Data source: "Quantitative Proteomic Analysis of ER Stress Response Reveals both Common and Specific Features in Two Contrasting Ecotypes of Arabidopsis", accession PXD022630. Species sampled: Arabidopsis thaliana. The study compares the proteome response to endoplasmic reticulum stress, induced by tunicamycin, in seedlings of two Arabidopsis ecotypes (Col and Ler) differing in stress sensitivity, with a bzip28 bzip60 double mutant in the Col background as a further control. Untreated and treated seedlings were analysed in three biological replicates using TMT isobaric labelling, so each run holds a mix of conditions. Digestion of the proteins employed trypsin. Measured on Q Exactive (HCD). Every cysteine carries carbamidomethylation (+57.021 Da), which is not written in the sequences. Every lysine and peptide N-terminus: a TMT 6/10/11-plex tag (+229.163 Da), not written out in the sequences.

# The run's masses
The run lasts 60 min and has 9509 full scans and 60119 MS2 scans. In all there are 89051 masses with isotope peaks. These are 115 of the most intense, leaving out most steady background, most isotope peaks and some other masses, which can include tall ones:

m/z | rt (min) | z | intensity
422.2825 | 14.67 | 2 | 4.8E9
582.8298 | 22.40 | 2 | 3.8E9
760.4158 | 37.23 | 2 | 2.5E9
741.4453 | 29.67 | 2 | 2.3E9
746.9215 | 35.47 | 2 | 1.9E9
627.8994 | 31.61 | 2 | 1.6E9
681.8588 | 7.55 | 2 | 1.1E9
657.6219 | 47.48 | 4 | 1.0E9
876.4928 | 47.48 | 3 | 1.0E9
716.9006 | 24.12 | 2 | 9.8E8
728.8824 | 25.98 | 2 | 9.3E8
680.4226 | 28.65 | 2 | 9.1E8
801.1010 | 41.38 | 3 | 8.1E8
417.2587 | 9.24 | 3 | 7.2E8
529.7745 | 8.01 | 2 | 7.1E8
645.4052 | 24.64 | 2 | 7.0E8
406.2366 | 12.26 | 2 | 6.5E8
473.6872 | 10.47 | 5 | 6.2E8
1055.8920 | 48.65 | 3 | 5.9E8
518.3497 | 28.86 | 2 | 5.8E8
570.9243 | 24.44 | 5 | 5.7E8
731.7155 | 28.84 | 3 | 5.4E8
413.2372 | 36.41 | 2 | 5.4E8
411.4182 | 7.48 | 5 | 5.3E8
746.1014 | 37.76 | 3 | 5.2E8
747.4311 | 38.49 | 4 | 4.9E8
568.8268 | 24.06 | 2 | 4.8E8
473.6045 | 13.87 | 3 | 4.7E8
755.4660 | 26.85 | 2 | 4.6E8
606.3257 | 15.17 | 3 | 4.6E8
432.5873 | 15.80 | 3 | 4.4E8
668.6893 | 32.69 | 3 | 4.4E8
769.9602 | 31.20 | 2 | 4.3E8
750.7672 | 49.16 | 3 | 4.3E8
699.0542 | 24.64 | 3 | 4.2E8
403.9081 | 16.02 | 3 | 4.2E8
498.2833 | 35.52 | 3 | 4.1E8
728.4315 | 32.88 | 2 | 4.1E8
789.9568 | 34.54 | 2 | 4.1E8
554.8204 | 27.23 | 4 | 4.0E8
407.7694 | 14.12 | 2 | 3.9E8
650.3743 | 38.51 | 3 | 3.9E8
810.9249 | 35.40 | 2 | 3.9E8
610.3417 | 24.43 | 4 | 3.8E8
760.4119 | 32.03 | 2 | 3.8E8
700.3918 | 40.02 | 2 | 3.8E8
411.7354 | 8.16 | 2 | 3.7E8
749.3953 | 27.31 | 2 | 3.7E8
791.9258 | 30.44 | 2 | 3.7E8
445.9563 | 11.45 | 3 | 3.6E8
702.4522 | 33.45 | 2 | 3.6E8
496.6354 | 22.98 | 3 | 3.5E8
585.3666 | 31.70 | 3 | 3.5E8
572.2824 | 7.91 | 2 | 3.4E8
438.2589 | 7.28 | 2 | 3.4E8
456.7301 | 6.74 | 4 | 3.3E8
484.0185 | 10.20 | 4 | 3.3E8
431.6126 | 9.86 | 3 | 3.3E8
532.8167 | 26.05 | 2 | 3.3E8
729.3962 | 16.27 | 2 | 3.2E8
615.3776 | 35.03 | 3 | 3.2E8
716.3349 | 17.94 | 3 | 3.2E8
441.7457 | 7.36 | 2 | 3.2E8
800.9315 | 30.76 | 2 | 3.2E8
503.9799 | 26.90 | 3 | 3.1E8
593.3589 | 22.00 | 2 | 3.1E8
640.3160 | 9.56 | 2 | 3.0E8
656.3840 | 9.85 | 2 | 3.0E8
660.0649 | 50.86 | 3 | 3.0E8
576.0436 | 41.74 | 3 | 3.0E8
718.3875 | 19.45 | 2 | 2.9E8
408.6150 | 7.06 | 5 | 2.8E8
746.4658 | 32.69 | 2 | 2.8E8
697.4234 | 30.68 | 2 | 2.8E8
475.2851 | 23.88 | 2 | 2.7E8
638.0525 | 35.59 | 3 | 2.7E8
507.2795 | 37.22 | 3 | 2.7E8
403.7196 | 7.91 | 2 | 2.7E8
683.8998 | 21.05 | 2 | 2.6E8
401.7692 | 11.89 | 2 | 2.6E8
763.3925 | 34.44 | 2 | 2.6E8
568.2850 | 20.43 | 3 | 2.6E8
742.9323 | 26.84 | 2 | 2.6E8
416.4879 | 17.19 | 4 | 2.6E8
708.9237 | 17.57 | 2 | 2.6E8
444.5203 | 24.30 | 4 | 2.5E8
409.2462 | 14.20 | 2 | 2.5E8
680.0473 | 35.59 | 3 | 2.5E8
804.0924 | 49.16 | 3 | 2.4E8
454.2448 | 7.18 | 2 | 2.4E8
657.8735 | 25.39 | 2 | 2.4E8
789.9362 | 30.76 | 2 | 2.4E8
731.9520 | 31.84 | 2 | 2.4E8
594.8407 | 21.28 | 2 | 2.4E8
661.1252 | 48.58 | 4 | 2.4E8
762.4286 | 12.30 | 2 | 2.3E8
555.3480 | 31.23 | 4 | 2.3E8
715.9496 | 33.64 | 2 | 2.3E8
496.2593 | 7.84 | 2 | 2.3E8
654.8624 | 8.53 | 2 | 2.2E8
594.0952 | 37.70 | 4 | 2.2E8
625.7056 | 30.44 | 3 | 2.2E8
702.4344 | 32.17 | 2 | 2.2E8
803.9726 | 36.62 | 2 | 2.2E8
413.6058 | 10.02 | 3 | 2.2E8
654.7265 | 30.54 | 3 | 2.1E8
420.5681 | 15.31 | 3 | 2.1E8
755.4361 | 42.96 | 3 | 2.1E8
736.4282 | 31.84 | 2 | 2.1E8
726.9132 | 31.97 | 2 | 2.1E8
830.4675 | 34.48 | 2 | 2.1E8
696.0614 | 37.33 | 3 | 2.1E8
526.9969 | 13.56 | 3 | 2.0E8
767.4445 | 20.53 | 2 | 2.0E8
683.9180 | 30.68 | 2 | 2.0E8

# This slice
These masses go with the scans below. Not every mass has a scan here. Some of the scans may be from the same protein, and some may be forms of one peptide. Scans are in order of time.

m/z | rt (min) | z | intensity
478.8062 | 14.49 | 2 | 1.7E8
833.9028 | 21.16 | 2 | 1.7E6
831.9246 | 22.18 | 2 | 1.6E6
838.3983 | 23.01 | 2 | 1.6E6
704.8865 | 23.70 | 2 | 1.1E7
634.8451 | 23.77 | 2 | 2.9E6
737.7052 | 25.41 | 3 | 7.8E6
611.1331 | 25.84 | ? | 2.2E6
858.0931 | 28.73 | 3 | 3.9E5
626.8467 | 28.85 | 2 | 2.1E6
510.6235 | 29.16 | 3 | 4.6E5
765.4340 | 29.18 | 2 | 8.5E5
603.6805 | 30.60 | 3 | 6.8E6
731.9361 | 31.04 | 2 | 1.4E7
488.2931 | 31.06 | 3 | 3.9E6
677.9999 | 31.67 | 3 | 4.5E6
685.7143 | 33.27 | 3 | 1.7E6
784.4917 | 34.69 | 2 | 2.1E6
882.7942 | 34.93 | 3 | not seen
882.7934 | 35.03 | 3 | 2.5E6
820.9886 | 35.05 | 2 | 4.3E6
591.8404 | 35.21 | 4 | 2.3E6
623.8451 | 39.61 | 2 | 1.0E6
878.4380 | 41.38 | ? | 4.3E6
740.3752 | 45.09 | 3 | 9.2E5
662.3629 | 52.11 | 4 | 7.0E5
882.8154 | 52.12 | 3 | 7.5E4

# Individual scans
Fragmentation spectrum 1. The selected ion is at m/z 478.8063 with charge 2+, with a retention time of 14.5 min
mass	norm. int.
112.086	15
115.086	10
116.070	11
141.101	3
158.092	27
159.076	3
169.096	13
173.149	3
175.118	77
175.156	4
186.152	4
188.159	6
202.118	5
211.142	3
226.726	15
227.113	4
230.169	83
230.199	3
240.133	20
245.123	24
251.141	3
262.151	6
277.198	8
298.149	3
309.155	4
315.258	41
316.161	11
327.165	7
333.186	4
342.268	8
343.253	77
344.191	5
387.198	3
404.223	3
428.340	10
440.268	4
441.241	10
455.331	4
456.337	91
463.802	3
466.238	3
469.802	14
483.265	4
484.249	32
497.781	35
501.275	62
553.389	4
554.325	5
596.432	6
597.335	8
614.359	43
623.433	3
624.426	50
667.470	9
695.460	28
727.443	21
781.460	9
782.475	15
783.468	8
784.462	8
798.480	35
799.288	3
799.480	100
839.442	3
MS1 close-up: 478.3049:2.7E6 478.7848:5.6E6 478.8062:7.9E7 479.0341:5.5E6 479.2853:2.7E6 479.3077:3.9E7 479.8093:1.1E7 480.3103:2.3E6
First choice: IIPAASR (secure)
What each peak is: 112.09 (R-NH3 immonium), 141.10 (int. PA-CO), 158.09 (y1-NH3), 159.08 (int. AS), 169.10 (int. PA), 175.12 (y1), 211.14 (int. IP), 230.17 (tag ion), 240.13 (int. PAA), 245.12 (y2-NH3), 251.14 (y5^2), 262.15 (y2), 315.26 (a1), 316.16 (y3-NH3), 327.17 (int. PAAS), 333.19 (y3), 343.25 (b1), 387.20 (y4-NH3), 404.22 (y4), 428.34 (a2), 456.34 (b2), 469.80 (precursor-H2O^2), 483.27 (y5-H2O), 484.25 (y5-NH3), 501.28 (y5), 553.39 (b3), 596.43 (a4), 597.34 (y6-NH3), 614.36 (y6), 624.43 (b4), 667.47 (a5), 695.46 (b5)

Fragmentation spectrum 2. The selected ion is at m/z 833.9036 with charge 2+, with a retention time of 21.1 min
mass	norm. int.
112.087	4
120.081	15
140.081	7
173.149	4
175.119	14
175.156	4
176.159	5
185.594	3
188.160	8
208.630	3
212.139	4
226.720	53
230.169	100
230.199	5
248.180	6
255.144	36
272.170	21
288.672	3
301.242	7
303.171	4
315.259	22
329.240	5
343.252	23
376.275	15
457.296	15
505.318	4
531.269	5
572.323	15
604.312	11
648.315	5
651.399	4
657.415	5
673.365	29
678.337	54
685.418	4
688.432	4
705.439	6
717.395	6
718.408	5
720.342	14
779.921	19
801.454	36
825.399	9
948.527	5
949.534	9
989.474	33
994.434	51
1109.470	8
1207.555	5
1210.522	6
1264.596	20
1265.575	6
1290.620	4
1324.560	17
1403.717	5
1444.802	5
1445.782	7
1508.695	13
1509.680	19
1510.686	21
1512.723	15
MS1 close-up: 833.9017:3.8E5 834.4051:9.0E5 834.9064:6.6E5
First choice: INTN[Deamidated]GGSDFAGMPR (secure)
What each peak is: 112.09 (R-NH3 immonium), 120.08 (F immonium), 175.12 (y1), 230.17 (tag ion), 255.14 (y2-NH3), 272.17 (y2), 315.26 (a1), 343.25 (b1), 457.30 (b2), 531.27 (y5), 673.37 (b4), 678.34 (y6), 825.40 (precursor-NH3^2), 989.47 (b8), 994.43 (y10), 1109.47 (y11), 1207.56 (b10), 1210.52 (y12), 1264.60 (b11), 1324.56 (y13)

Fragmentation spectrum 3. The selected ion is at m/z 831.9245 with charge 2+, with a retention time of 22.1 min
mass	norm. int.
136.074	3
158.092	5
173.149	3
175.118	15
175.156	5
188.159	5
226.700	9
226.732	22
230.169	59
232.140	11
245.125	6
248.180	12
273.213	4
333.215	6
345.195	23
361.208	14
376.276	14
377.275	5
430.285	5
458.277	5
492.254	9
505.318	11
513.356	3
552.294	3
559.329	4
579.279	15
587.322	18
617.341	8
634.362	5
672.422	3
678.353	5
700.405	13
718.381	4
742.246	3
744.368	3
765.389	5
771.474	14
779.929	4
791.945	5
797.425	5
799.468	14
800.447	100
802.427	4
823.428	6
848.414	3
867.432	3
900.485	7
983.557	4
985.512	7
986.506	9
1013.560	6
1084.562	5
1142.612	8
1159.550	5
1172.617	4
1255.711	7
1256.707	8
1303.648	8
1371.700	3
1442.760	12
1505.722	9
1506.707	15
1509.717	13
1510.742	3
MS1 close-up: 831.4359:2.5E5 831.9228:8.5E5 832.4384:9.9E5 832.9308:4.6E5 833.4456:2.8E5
First choice: MMSVSTYEEK (secure)
What each peak is: 136.07 (Y immonium), 230.17 (tag ion), 333.22 (a1), 361.21 (b1), 376.28 (y1), 377.28 (y1 13C), 492.25 (b2), 505.32 (y2), 579.28 (b3), 617.34 (y3-NH3), 634.36 (y3), 678.35 (b4), 765.39 (b5), 797.43 (y4), 823.43 (precursor-NH3^2), 848.41 (b6-H2O), 985.51 (y6), 1084.56 (y7)

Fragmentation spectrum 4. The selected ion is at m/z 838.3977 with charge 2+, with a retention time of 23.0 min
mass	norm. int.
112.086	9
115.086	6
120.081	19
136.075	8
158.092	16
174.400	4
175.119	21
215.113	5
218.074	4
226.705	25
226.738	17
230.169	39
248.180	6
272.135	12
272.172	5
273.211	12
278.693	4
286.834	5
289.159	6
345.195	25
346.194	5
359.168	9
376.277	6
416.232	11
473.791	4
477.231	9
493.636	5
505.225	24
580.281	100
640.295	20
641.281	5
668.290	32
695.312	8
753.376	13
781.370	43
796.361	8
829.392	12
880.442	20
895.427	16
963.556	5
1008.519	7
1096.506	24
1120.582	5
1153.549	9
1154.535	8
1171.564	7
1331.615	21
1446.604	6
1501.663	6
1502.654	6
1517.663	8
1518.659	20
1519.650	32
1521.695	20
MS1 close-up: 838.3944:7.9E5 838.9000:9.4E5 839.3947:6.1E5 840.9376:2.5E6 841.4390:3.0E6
First choice: N[Deamidated]CYIVTDGFSGGR (secure)
What each peak is: 112.09 (R-NH3 immonium), 120.08 (F immonium), 136.08 (Y immonium), 158.09 (y1-NH3), 175.12 (y1), 215.11 (y2-NH3), 230.17 (tag ion), 272.14 (y3-NH3), 289.16 (y3), 345.20 (b1), 346.19 (b1 13C), 359.17 (y4-NH3), 477.23 (a2), 505.23 (b2), 580.28 (y6), 640.30 (a3), 668.29 (b3), 695.31 (y7), 753.38 (a4), 781.37 (b4), 796.36 (y8), 829.39 (precursor-H2O^2), 880.44 (b5), 895.43 (y9), 1008.52 (y10), 1096.51 (b7), 1153.55 (b8), 1154.54 (y11-NH3), 1171.56 (y11), 1331.62 (y12), 1501.66 (b12), 1502.65 (b12 13C)

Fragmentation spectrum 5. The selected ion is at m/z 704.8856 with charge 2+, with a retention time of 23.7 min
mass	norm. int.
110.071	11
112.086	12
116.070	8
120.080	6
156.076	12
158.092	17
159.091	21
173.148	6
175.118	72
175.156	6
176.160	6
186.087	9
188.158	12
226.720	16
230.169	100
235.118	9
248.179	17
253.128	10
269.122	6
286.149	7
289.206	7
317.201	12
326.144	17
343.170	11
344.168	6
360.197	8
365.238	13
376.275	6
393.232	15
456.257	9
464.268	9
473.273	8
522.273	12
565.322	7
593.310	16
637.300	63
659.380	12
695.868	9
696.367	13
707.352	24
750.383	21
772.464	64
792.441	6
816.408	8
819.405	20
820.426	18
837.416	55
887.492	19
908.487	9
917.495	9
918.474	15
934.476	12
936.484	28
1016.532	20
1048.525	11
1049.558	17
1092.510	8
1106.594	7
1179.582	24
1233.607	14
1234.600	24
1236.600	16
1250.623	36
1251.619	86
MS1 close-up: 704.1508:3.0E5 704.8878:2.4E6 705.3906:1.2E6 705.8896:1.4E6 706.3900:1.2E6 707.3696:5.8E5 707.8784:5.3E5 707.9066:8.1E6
First choice: YEDISVLGQR (secure)
What each peak is: 112.09 (R-NH3 immonium), 158.09 (y1-NH3), 175.12 (y1), 186.09 (int. GQ), 230.17 (tag ion), 286.15 (y2-NH3), 343.17 (y3-NH3), 360.20 (y3), 365.24 (a1), 393.23 (b1), 456.26 (y4-NH3), 522.27 (b2), 637.30 (b3), 659.38 (y6), 696.37 (precursor-NH3^2), 750.38 (b4), 772.46 (y7), 819.41 (b5-H2O), 837.42 (b5), 887.49 (y8), 908.49 (a6), 918.47 (b6-H2O), 936.48 (b6), 1016.53 (y9), 1049.56 (b7), 1106.59 (b8)

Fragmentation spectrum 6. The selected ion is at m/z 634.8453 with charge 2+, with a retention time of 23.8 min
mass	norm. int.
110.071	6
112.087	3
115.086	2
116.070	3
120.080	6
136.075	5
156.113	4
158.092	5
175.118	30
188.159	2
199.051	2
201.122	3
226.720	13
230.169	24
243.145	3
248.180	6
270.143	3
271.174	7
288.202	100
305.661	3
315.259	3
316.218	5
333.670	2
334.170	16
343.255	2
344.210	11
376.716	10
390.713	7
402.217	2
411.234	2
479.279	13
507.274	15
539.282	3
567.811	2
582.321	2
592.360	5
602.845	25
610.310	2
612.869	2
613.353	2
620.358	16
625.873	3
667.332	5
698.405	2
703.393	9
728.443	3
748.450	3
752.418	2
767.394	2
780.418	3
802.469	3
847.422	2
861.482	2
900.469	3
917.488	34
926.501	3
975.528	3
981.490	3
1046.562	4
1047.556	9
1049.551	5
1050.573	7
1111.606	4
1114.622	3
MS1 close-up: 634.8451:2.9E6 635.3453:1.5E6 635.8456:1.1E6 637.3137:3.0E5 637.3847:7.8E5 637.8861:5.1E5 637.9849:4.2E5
First choice: NYLM[Oxidation]VDIR (secure)
What each peak is: 112.09 (R-NH3 immonium), 136.08 (Y immonium), 158.09 (y1-NH3), 175.12 (y1), 230.17 (tag ion), 271.17 (y2-NH3), 288.20 (y2), 316.22 (a1), 344.21 (b1), 479.28 (a2), 507.27 (b2), 592.36 (a3), 602.85 (precursor-CH4SO^2), 620.36 (b3), 703.39 (b4-CH4SO), 767.39 (b4), 802.47 (b5-CH4SO), 861.48 (y7-CH4SO), 917.49 (b6-CH4SO), 981.49 (b6)

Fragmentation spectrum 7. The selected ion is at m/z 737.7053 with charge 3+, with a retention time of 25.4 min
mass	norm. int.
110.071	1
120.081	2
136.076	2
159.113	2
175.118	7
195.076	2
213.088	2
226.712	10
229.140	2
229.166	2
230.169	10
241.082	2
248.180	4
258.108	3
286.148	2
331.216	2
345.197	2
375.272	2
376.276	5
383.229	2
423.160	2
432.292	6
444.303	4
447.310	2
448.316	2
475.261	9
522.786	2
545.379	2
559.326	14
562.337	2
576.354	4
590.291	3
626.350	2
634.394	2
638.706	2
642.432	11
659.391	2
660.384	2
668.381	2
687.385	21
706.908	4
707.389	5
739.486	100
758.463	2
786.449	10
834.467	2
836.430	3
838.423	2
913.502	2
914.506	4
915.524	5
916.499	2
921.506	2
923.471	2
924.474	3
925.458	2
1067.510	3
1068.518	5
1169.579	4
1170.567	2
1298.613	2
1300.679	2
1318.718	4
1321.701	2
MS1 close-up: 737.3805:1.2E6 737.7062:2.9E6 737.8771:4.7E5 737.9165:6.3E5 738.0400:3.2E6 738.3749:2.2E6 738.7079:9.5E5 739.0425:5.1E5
First choice: TIN[Deamidated]QVQETGSSVFDATQR (secure)
What each peak is: 120.08 (F immonium), 175.12 (y1), 230.17 (tag ion), 286.15 (y2-NH3), 331.22 (b1), 444.30 (b2), 475.26 (y4), 559.33 (b3), 590.29 (y5), 659.39 (a4), 687.39 (b4), 758.46 (a5), 786.45 (b5), 836.43 (y7), 914.51 (b6), 915.52 (b6 13C), 923.47 (y8), 1067.51 (y10)

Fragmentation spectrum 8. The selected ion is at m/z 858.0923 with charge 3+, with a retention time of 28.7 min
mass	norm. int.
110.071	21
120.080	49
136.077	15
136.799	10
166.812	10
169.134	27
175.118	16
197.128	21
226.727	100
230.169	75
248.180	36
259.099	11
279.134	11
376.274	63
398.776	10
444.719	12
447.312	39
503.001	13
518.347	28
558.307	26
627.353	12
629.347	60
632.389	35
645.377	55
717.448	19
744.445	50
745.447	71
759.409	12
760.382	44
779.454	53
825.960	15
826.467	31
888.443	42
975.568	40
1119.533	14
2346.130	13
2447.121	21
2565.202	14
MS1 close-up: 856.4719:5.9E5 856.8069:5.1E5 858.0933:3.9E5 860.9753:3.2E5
First choice: AQEAMQSSGFDSEPVFNAAK (secure)
What each peak is: 120.08 (F immonium), 169.13 (int. PV-CO), 197.13 (int. PV), 230.17 (tag ion), 376.27 (y1), 447.31 (y2), 518.35 (y3), 558.31 (b3), 629.35 (b4), 632.39 (y4), 760.38 (b5), 779.45 (y5), 888.44 (b6), 975.57 (y7), 1119.53 (b9)

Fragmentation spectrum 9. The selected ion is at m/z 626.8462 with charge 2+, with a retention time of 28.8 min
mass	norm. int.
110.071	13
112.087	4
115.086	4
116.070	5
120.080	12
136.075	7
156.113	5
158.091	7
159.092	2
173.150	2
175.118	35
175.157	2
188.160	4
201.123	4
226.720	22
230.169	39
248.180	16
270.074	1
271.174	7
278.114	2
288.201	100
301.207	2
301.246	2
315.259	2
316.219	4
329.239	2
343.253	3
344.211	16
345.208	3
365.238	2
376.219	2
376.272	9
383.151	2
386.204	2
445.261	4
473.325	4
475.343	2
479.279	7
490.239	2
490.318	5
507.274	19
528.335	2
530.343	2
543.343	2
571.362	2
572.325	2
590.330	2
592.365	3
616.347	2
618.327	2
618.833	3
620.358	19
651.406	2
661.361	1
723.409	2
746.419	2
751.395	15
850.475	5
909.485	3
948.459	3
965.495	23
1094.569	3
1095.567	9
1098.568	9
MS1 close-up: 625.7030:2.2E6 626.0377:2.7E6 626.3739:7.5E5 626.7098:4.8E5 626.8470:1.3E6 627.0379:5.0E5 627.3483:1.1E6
Against scan 6, the neutral mass is about 16.00 Da lighter. Shared peaks include that scan's b1, b2, b3, y1 and y2. Shifted by that mass: scan 6's b4 to 751.40, b6 to 965.50.
First choice: NYLMVDIR (secure)
What each peak is: 112.09 (R-NH3 immonium), 136.08 (Y immonium), 158.09 (y1-NH3), 175.12 (y1), 230.17 (tag ion), 271.17 (y2-NH3), 288.20 (y2), 316.22 (a1), 344.21 (b1), 345.21 (b1 13C), 386.20 (y3-NH3), 479.28 (a2), 507.27 (b2), 592.37 (a3), 618.33 (precursor-NH3^2), 620.36 (b3), 723.41 (a4), 746.42 (y6), 751.40 (b4), 850.48 (b5), 909.49 (y7), 948.46 (b6-NH3), 965.50 (b6)

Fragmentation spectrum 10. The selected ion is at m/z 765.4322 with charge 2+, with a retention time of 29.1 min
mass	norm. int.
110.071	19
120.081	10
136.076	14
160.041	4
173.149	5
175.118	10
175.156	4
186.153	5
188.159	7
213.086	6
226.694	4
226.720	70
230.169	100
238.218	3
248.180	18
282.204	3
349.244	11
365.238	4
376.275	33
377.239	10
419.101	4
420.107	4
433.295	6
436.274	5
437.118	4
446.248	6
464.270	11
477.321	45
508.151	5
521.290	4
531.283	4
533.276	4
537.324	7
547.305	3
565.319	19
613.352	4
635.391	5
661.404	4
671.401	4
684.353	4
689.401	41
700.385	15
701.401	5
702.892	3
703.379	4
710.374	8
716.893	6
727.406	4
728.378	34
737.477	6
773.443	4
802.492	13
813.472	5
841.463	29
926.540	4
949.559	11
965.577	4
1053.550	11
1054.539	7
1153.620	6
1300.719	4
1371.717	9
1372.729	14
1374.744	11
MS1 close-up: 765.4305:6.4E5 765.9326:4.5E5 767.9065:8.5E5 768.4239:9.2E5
First choice: FSTYLPDTK (secure)
What each peak is: 120.08 (F immonium), 136.08 (Y immonium), 213.09 (int. PD), 230.17 (tag ion), 349.24 (a1), 376.28 (y1), 377.24 (b1), 436.27 (a2), 464.27 (b2), 477.32 (y2), 537.32 (a3), 547.31 (b3-H2O), 565.32 (b3), 671.40 (y4-H2O), 689.40 (y4), 700.39 (a4), 710.37 (b4-H2O), 728.38 (b4), 802.49 (y5), 813.47 (a5), 841.46 (b5), 1053.55 (b7), 1054.54 (b7 13C), 1153.62 (y8)

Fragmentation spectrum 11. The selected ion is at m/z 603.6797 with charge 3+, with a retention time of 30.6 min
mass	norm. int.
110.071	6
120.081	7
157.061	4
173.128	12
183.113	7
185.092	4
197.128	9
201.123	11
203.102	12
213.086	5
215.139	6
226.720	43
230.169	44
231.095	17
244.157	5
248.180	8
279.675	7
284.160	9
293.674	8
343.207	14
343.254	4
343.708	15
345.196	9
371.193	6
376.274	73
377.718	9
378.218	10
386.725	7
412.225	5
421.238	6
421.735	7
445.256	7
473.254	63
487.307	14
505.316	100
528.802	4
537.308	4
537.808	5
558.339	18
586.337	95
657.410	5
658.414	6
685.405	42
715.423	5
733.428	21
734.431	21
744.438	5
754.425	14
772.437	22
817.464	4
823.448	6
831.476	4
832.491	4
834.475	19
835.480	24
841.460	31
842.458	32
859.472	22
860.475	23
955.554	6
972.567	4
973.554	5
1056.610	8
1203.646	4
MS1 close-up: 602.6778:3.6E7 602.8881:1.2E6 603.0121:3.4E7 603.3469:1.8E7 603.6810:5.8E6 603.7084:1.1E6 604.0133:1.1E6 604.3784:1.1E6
First choice: DQIVSSLTEVEK as its M+3 isotope (secure)
What each peak is: 173.13 (int. SL-CO), 183.11 (int. SL-H2O), 197.13 (int. LT-H2O), 201.12 (int. SL), 203.10 (int. TE-CO), 213.09 (int. TE-H2O), 215.14 (int. LT), 230.17 (tag ion), 231.10 (int. TE), 244.16 (y2-H2O^2), 345.20 (b1), 376.27 (y1), 445.26 (a2), 473.25 (b2), 487.31 (y2-H2O), 505.32 (y2), 558.34 (a3), 586.34 (b3), 657.41 (a4), 658.41 (a4 13C), 685.41 (b4), 715.42 (y4-H2O), 733.43 (y4), 734.43 (y4 13C), 744.44 (a5), 754.43 (b5-H2O), 772.44 (b5), 831.48 (a6), 832.49 (a6 13C), 834.48 (y5), 835.48 (y5 13C), 841.46 (b6-H2O), 842.46 (b6-H2O 13C), 859.47 (b6), 860.48 (b6 13C)

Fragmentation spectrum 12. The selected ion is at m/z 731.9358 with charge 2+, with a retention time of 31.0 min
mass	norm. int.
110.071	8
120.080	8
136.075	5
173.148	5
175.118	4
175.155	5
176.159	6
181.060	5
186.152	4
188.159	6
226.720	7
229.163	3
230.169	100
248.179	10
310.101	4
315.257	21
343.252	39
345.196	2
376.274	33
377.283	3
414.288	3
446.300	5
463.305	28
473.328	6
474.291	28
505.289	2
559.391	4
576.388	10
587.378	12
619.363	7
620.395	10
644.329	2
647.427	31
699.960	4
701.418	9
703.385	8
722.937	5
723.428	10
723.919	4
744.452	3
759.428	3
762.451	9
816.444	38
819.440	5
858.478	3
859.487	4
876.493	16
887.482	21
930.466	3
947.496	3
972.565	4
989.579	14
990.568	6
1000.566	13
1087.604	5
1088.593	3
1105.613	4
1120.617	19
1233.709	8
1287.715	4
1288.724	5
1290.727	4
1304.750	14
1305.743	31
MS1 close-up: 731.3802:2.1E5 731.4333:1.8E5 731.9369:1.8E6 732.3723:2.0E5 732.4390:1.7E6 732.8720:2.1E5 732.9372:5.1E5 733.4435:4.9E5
First choice: LMLNDAISK (secure)
What each peak is: 230.17 (tag ion), 315.26 (a1), 343.25 (b1), 376.27 (y1), 377.28 (y1 13C), 446.30 (a2), 463.31 (y2), 474.29 (b2), 576.39 (y3), 587.38 (b3), 647.43 (y4), 701.42 (b4), 722.94 (precursor-H2O^2), 723.43 (precursor-NH3^2), 723.92 (precursor-NH3^2 13C), 762.45 (y5), 816.44 (b5), 858.48 (y6-H2O), 859.49 (a6), 876.49 (y6), 887.48 (b6), 972.57 (a7), 989.58 (y7), 990.57 (y7 13C), 1000.57 (b7), 1087.60 (b8), 1088.59 (b8 13C), 1120.62 (y8)

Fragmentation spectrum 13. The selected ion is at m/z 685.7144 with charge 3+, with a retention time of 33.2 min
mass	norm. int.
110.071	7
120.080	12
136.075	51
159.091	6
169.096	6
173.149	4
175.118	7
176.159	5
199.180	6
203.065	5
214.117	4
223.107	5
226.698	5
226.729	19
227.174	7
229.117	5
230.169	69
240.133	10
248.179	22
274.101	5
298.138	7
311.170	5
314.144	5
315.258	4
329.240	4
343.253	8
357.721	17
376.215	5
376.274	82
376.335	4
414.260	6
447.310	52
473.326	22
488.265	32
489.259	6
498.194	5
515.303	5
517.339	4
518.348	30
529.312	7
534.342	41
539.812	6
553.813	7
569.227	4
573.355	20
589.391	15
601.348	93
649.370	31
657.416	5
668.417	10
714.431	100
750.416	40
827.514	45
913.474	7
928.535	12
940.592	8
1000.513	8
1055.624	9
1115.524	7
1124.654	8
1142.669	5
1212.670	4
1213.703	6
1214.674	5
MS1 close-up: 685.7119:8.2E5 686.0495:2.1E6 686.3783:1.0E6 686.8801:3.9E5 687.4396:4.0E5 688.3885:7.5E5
First choice: GSNIIILDSYTDSAK (secure)
What each peak is: 136.08 (Y immonium), 199.18 (int. II-CO), 203.07 (int. DS), 227.17 (int. II), 229.12 (int. LD), 230.17 (tag ion), 274.10 (int. DSA), 376.27 (y1), 447.31 (y2), 488.27 (b3), 534.34 (y3), 573.36 (a4), 601.35 (b4), 649.37 (y4), 714.43 (b5), 750.42 (y5), 827.51 (b6), 913.47 (y6), 940.59 (b7), 1000.51 (y7), 1055.62 (b8), 1124.65 (b9-H2O)

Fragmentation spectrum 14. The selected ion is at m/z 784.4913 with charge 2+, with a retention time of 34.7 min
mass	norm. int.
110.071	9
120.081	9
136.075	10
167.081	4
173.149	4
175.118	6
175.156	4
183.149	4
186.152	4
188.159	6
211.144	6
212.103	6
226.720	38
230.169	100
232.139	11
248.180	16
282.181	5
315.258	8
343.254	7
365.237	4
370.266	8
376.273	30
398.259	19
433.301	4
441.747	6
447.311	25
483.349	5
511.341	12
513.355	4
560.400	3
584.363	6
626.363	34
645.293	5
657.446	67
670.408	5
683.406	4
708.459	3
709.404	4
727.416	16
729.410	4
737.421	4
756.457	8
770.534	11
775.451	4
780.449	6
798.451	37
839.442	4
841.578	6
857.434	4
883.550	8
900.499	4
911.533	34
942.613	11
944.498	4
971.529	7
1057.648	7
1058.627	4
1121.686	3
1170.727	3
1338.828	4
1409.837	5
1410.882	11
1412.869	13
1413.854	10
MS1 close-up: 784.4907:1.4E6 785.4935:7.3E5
First choice: PALDTALPIAK (secure)
What each peak is: 183.15 (int. LP-CO), 211.14 (int. LP), 230.17 (tag ion), 282.18 (int. ALP), 370.27 (a2), 376.27 (y1), 398.26 (b2), 447.31 (y2), 483.35 (a3), 511.34 (b3), 560.40 (y3), 626.36 (b4), 657.45 (y4), 709.40 (b5-H2O), 727.42 (b5), 770.53 (y5), 780.45 (b6-H2O), 798.45 (b6), 841.58 (y6), 883.55 (a7), 911.53 (b7), 942.61 (y7), 1057.65 (y8), 1121.69 (b9), 1170.73 (y9)

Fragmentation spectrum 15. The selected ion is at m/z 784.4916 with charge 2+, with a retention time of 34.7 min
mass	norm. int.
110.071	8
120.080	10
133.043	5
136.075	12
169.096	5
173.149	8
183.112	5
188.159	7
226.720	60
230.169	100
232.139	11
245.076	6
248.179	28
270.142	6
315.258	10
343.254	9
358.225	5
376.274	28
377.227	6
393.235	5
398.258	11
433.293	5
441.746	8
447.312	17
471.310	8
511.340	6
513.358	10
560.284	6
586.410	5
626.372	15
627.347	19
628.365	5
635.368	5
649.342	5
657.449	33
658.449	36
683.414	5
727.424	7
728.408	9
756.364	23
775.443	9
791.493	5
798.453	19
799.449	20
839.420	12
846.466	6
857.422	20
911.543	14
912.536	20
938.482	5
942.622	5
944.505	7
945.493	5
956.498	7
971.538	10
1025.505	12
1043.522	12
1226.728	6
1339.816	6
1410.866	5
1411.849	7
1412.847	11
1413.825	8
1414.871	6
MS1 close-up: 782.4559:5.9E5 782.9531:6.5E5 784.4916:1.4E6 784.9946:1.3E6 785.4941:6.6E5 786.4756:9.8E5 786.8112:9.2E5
Same precursor as scan 14 and at about the same time. Recurring here: scan 14's b4, b5, b6, b7, y1, y2, y4 and y7.
First choice: PALDTALPIAK (secure)
What each peak is: 230.17 (tag ion), 376.27 (y1), 398.26 (b2), 447.31 (y2), 511.34 (b3), 626.37 (b4), 657.45 (y4), 727.42 (b5), 798.45 (b6), 911.54 (b7), 942.62 (y7)

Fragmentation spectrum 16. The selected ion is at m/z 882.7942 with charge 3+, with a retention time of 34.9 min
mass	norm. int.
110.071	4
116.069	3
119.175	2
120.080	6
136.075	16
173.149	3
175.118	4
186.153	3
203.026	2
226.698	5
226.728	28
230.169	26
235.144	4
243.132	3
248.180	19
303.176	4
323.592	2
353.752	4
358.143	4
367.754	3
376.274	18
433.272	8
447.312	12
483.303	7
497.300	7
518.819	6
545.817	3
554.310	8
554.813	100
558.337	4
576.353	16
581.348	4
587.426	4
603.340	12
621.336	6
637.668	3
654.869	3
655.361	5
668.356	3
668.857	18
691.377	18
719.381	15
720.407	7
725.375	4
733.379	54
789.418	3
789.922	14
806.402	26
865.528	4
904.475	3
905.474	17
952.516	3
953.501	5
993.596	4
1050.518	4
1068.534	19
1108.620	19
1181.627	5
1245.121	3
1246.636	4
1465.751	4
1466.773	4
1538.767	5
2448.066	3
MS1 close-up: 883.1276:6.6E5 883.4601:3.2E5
First choice: KFMQDPMEIYVDDEAK (secure)
What each peak is: 120.08 (F immonium), 136.08 (Y immonium), 230.17 (tag ion), 243.13 (int. EI), 358.14 (int. PME), 367.75 (b2^2), 376.27 (y1), 433.27 (b3^2), 447.31 (y2), 497.30 (b4^2), 554.81 (b5^2), 558.34 (y3-H2O), 576.35 (y3), 587.43 (b1), 603.34 (b6^2), 668.86 (b7^2), 691.38 (y4), 733.38 (b8^2), 789.92 (b9^2), 806.40 (y5), 865.53 (b3), 905.47 (y6), 993.60 (b4), 1050.52 (y7-H2O), 1068.53 (y7), 1108.62 (b5), 1181.63 (y8), 1465.75 (b8), 1466.77 (b8 13C), 1538.77 (y11)

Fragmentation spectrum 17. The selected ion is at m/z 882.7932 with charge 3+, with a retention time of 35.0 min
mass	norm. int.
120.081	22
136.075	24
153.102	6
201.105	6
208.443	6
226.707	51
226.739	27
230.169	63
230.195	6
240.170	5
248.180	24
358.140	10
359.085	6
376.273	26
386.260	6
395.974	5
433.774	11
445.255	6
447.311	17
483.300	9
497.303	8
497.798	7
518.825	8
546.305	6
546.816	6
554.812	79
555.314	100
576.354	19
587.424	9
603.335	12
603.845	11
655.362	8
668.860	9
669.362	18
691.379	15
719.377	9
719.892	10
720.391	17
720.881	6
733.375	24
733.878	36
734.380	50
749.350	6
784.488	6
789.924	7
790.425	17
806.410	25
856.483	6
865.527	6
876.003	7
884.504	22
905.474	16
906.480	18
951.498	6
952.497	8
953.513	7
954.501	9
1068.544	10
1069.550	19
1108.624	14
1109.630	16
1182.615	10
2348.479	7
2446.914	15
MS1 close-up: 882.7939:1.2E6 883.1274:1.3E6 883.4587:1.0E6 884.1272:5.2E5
The same precursor as scan 16 and at about the same time. Recurring here: that scan's b9^2, y1, y2, y3, y4, y5, y6 and y7.
First choice: KFMQDPMEIYVDDEAK (secure)
What each peak is: 120.08 (F immonium), 136.08 (Y immonium), 230.17 (tag ion), 358.14 (int. PME), 376.27 (y1), 447.31 (y2), 497.30 (b4^2), 497.80 (b4^2 13C), 546.31 (b5-NH3^2), 546.82 (b5-NH3^2 13C), 554.81 (b5^2), 555.31 (b5^2 13C), 576.35 (y3), 587.42 (b1), 603.34 (b6^2), 603.85 (b6^2 13C), 668.86 (b7^2), 691.38 (y4), 733.38 (b8^2), 733.88 (b8^2 13C), 734.38 (b8^2 13C2), 789.92 (b9^2), 806.41 (y5), 865.53 (b3), 905.47 (y6), 906.48 (y6 13C), 1068.54 (y7), 1108.62 (b5), 1109.63 (b5 13C)

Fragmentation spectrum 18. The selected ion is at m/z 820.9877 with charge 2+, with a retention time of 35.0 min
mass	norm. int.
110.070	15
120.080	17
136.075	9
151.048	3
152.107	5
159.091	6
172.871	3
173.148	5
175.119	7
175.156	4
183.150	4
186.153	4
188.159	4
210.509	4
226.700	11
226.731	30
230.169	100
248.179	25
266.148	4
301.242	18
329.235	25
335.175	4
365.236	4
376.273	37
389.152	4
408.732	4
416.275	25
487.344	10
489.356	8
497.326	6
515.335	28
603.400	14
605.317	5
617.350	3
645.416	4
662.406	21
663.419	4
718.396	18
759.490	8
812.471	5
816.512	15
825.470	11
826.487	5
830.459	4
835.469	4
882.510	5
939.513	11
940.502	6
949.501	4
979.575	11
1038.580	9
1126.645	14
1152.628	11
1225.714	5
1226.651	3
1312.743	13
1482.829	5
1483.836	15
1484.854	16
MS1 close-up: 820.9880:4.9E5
First choice: VSVFYGGVNIK (secure)
What each peak is: 120.08 (F immonium), 136.08 (Y immonium), 230.17 (tag ion), 301.24 (a1), 329.24 (b1), 376.27 (y1), 416.28 (b2), 487.34 (a3), 489.36 (y2), 497.33 (b3-H2O), 515.34 (b3), 603.40 (y3), 662.41 (b4), 663.42 (b4 13C), 759.49 (y5), 812.47 (precursor-NH3^2), 816.51 (y6), 825.47 (b5), 939.51 (b7), 940.50 (b7 13C), 979.58 (y7), 1038.58 (b8), 1126.65 (y8), 1152.63 (b9), 1225.71 (y9), 1312.74 (y10)

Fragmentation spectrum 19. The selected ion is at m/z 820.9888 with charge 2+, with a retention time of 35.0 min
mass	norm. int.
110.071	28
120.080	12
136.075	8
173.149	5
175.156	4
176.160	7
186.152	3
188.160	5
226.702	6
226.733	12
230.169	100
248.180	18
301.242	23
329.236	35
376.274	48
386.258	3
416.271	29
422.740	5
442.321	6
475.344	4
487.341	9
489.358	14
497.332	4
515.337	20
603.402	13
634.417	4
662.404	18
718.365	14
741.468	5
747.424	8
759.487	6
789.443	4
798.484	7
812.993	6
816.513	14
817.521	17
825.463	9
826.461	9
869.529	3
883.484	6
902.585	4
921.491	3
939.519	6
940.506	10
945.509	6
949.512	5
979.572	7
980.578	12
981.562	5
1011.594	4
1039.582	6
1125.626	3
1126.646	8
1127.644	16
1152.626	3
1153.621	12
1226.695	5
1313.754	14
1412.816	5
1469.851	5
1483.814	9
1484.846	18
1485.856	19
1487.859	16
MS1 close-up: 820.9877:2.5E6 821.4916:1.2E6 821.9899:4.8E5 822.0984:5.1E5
Same precursor as scan 18 and at about the same time. Recurring here: that scan's b9, y1, y2, y3, y5, y6, y7 and y8.
First choice: VSVFYGGVNIK (secure)
What each peak is: 120.08 (F immonium), 136.08 (Y immonium), 230.17 (tag ion), 301.24 (a1), 329.24 (b1), 376.27 (y1), 416.27 (b2), 487.34 (a3), 489.36 (y2), 497.33 (b3-H2O), 515.34 (b3), 603.40 (y3), 634.42 (a4), 662.40 (b4), 759.49 (y5), 816.51 (y6), 825.46 (b5), 826.46 (b5 13C), 921.49 (b7-H2O), 939.52 (b7), 979.57 (y7), 1126.65 (y8), 1152.63 (b9)

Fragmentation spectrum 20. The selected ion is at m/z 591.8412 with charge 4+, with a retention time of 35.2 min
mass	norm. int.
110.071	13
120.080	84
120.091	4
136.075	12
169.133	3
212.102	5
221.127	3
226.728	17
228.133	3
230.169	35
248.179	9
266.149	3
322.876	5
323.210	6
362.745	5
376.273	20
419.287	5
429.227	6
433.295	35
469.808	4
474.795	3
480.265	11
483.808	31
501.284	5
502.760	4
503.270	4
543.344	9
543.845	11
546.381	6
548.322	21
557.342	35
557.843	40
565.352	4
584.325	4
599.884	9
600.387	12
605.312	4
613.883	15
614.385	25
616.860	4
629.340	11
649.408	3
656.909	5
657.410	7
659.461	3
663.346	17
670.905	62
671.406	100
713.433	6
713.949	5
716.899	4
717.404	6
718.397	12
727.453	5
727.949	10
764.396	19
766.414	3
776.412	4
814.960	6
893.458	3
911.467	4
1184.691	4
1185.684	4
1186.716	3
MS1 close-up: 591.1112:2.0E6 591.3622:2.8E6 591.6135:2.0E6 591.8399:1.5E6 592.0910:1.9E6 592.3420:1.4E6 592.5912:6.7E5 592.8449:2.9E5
First choice: HKLEFINIFTDDGK (secure)
What each peak is: 110.07 (H immonium), 120.08 (F immonium), 228.13 (int. IN), 230.17 (tag ion), 266.15 (y3-NH3^2), 322.88 (b4^3), 362.75 (b2^2), 376.27 (y1), 419.29 (b3^2), 433.30 (y2), 483.81 (b4^2), 548.32 (y3), 557.34 (b5^2), 557.84 (b5^2 13C), 600.39 (int. KLE), 613.88 (b6^2), 663.35 (y4), 670.91 (b7^2), 671.41 (b7^2 13C), 727.45 (b8^2), 764.40 (y5), 893.46 (y6-H2O), 911.47 (y6)

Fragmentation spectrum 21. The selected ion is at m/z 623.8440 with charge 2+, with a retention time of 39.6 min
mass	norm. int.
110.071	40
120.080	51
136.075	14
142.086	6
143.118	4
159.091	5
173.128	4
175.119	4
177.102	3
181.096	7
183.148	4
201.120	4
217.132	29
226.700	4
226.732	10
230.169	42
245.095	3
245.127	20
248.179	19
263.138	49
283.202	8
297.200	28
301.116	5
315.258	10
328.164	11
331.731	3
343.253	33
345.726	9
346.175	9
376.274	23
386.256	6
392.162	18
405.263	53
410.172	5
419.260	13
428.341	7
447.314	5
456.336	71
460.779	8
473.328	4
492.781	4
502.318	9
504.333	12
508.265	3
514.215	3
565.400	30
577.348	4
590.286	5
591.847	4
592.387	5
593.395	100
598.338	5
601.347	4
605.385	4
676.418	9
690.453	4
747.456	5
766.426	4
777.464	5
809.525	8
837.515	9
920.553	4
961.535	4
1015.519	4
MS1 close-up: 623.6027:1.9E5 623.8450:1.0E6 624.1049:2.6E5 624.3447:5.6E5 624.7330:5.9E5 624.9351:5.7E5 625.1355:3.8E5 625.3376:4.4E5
First choice: LLHPFM[Oxidation]PF (secure)
What each peak is: 110.07 (H immonium), 120.08 (F immonium), 230.17 (tag ion), 245.10 (int. M[Oxidation]P), 245.13 (y2-H2O), 263.14 (y2), 315.26 (a1), 343.25 (b1), 345.73 (b4^2), 346.18 (y3-CH4SO), 392.16 (y3-H2O), 410.17 (y3), 419.26 (b5^2), 428.34 (a2), 456.34 (b2), 492.78 (b6^2), 565.40 (a3), 590.29 (y5-CH4SO), 591.85 (precursor-CH4SO^2), 593.40 (b3), 690.45 (b4), 809.53 (a5), 837.52 (b5), 920.55 (b6-CH4SO)

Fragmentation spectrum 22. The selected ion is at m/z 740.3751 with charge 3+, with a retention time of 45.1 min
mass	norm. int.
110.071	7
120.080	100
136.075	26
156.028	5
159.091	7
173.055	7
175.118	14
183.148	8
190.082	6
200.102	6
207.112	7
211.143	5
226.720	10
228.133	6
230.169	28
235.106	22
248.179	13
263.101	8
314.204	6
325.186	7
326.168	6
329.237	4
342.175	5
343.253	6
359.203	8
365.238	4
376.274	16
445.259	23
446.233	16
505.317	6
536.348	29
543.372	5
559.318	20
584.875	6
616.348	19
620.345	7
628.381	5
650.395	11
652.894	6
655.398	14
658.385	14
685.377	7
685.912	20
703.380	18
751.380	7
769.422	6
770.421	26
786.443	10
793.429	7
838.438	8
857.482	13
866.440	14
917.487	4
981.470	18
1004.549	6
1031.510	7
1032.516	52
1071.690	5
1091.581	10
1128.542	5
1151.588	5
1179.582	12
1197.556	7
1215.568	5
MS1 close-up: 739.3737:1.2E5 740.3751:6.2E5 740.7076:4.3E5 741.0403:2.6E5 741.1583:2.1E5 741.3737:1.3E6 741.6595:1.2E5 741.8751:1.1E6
First choice: LGTDSYN[Deamidated]FSFAQVLSPSR (secure)
What each peak is: 120.08 (F immonium), 136.08 (Y immonium), 175.12 (y1), 200.10 (int. AQ), 207.11 (int. FS-CO), 228.13 (int. QV), 230.17 (tag ion), 235.11 (int. FS), 263.10 (int. N[Deamidated]F), 342.18 (y3-NH3), 343.25 (b1), 359.20 (y3), 446.23 (y4), 559.32 (y5), 616.35 (b4), 658.39 (y6), 703.38 (b5), 769.42 (y7-NH3), 786.44 (y7), 838.44 (a6), 857.48 (y8), 866.44 (b6), 981.47 (b7), 1004.55 (y9), 1091.58 (y10), 1128.54 (b8), 1197.56 (b9-H2O), 1215.57 (b9)

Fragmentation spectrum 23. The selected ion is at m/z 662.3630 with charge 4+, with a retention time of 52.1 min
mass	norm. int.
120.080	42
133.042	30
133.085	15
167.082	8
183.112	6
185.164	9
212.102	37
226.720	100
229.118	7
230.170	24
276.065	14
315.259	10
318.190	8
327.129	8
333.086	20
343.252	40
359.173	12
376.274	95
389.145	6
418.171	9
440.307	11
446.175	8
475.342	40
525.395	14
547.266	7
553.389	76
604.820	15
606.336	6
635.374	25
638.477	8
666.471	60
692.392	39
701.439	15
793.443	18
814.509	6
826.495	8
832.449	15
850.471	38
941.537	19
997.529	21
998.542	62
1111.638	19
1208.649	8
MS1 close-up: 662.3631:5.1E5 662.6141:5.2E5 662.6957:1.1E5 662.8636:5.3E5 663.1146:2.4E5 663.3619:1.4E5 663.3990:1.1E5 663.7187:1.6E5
First choice: LPIICDGILVDPNFGTGCVK (secure)
What each peak is: 120.08 (F immonium), 133.04 (C(cam) immonium), 212.10 (int. PN), 230.17 (tag ion), 276.07 (int. CD), 315.26 (a1), 318.19 (y3^2), 327.13 (int. DPN), 333.09 (int. CDG), 343.25 (b1), 359.17 (int. PNF), 376.27 (y1), 389.15 (int. ICD), 418.17 (int. TGCV), 440.31 (b2), 446.18 (int. ICDG), 475.34 (y2), 525.40 (a3), 553.39 (b3), 604.82 (y9^2), 635.37 (y3), 638.48 (a4), 666.47 (b4), 692.39 (y4), 793.44 (y5), 826.50 (b5), 832.45 (y6-H2O), 850.47 (y6), 941.54 (b6), 997.53 (y7), 998.54 (b7), 1111.64 (b8)

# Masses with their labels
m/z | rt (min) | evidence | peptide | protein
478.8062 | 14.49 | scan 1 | IIPAASR | CAS
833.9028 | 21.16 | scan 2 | INTN[Deamidated]GGSDFAGMPR | TWN2
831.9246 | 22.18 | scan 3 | MMSVSTYEEK | TWN2
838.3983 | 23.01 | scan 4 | N[Deamidated]CYIVTDGFSGGR | CAS
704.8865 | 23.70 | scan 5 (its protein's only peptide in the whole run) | YEDISVLGQR | QCR9 (rests on one peptide)
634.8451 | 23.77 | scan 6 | NYLM[Oxidation]VDIR | CAS
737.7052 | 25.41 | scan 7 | TIN[Deamidated]QVQETGSSVFDATQR | CAS
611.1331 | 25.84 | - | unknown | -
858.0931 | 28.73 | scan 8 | AQEAMQSSGFDSEPVFNAAK | CAS
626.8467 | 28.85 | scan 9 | NYLMVDIR | CAS
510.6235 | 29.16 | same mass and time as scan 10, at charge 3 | FSTYLPDTK | RH56
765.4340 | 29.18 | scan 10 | FSTYLPDTK | RH56
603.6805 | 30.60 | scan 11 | DQIVSSLTEVEK as its M+3 isotope | CAS
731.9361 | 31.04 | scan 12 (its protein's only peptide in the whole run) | LMLNDAISK | TOM20-2 (rests on one peptide)
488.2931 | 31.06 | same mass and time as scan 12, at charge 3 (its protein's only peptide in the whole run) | LMLNDAISK | TOM20-2 (rests on one peptide)
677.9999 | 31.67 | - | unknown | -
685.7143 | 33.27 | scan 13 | GSNIIILDSYTDSAK | CAS
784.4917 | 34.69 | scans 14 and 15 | PALDTALPIAK | CAS
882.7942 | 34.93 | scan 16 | KFMQDPMEIYVDDEAK | RH56
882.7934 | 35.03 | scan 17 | KFMQDPMEIYVDDEAK | RH56
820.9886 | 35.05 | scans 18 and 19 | VSVFYGGVNIK | RH56
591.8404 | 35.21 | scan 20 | HKLEFINIFTDDGK | TWN2
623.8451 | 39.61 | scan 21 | LLHPFM[Oxidation]PF | TWN2 (or a close relative)
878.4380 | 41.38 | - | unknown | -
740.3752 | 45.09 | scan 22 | LGTDSYN[Deamidated]FSFAQVLSPSR | CAS
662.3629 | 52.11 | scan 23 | LPIICDGILVDPNFGTGCVK | TWN2
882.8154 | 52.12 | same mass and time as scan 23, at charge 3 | LPIICDGILVDPNFGTGCVK | TWN2

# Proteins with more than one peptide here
- Scans 1, 4, 6, 7, 8, 9, 11, 13, 14, 15 and 22: 9 peptides of Calcium sensing receptor, chloroplastic (CAS, Q9FN48). These scans cover residues 64-93, 104-114, 135-154, 234-241, 302-316, 329-341 and 348-372 of its 387 residues.
- Scans 2, 3, 20, 21 and 23: 5 peptides of Valine--tRNA ligase, mitochondrial 1 (TWN2, P93736). These scans cover residues 404-423, 439-466, 894-901 and 1059-1068 of its 1108 residues. 1 of the peptides could also come from a close relative.
- Scans 10, 16, 17, 18 and 19: 3 peptides of DEAD-box ATP-dependent RNA helicase 56 (RH56, Q9LFN6). These scans cover residues 137-156 and 242-257 of its 427 residues.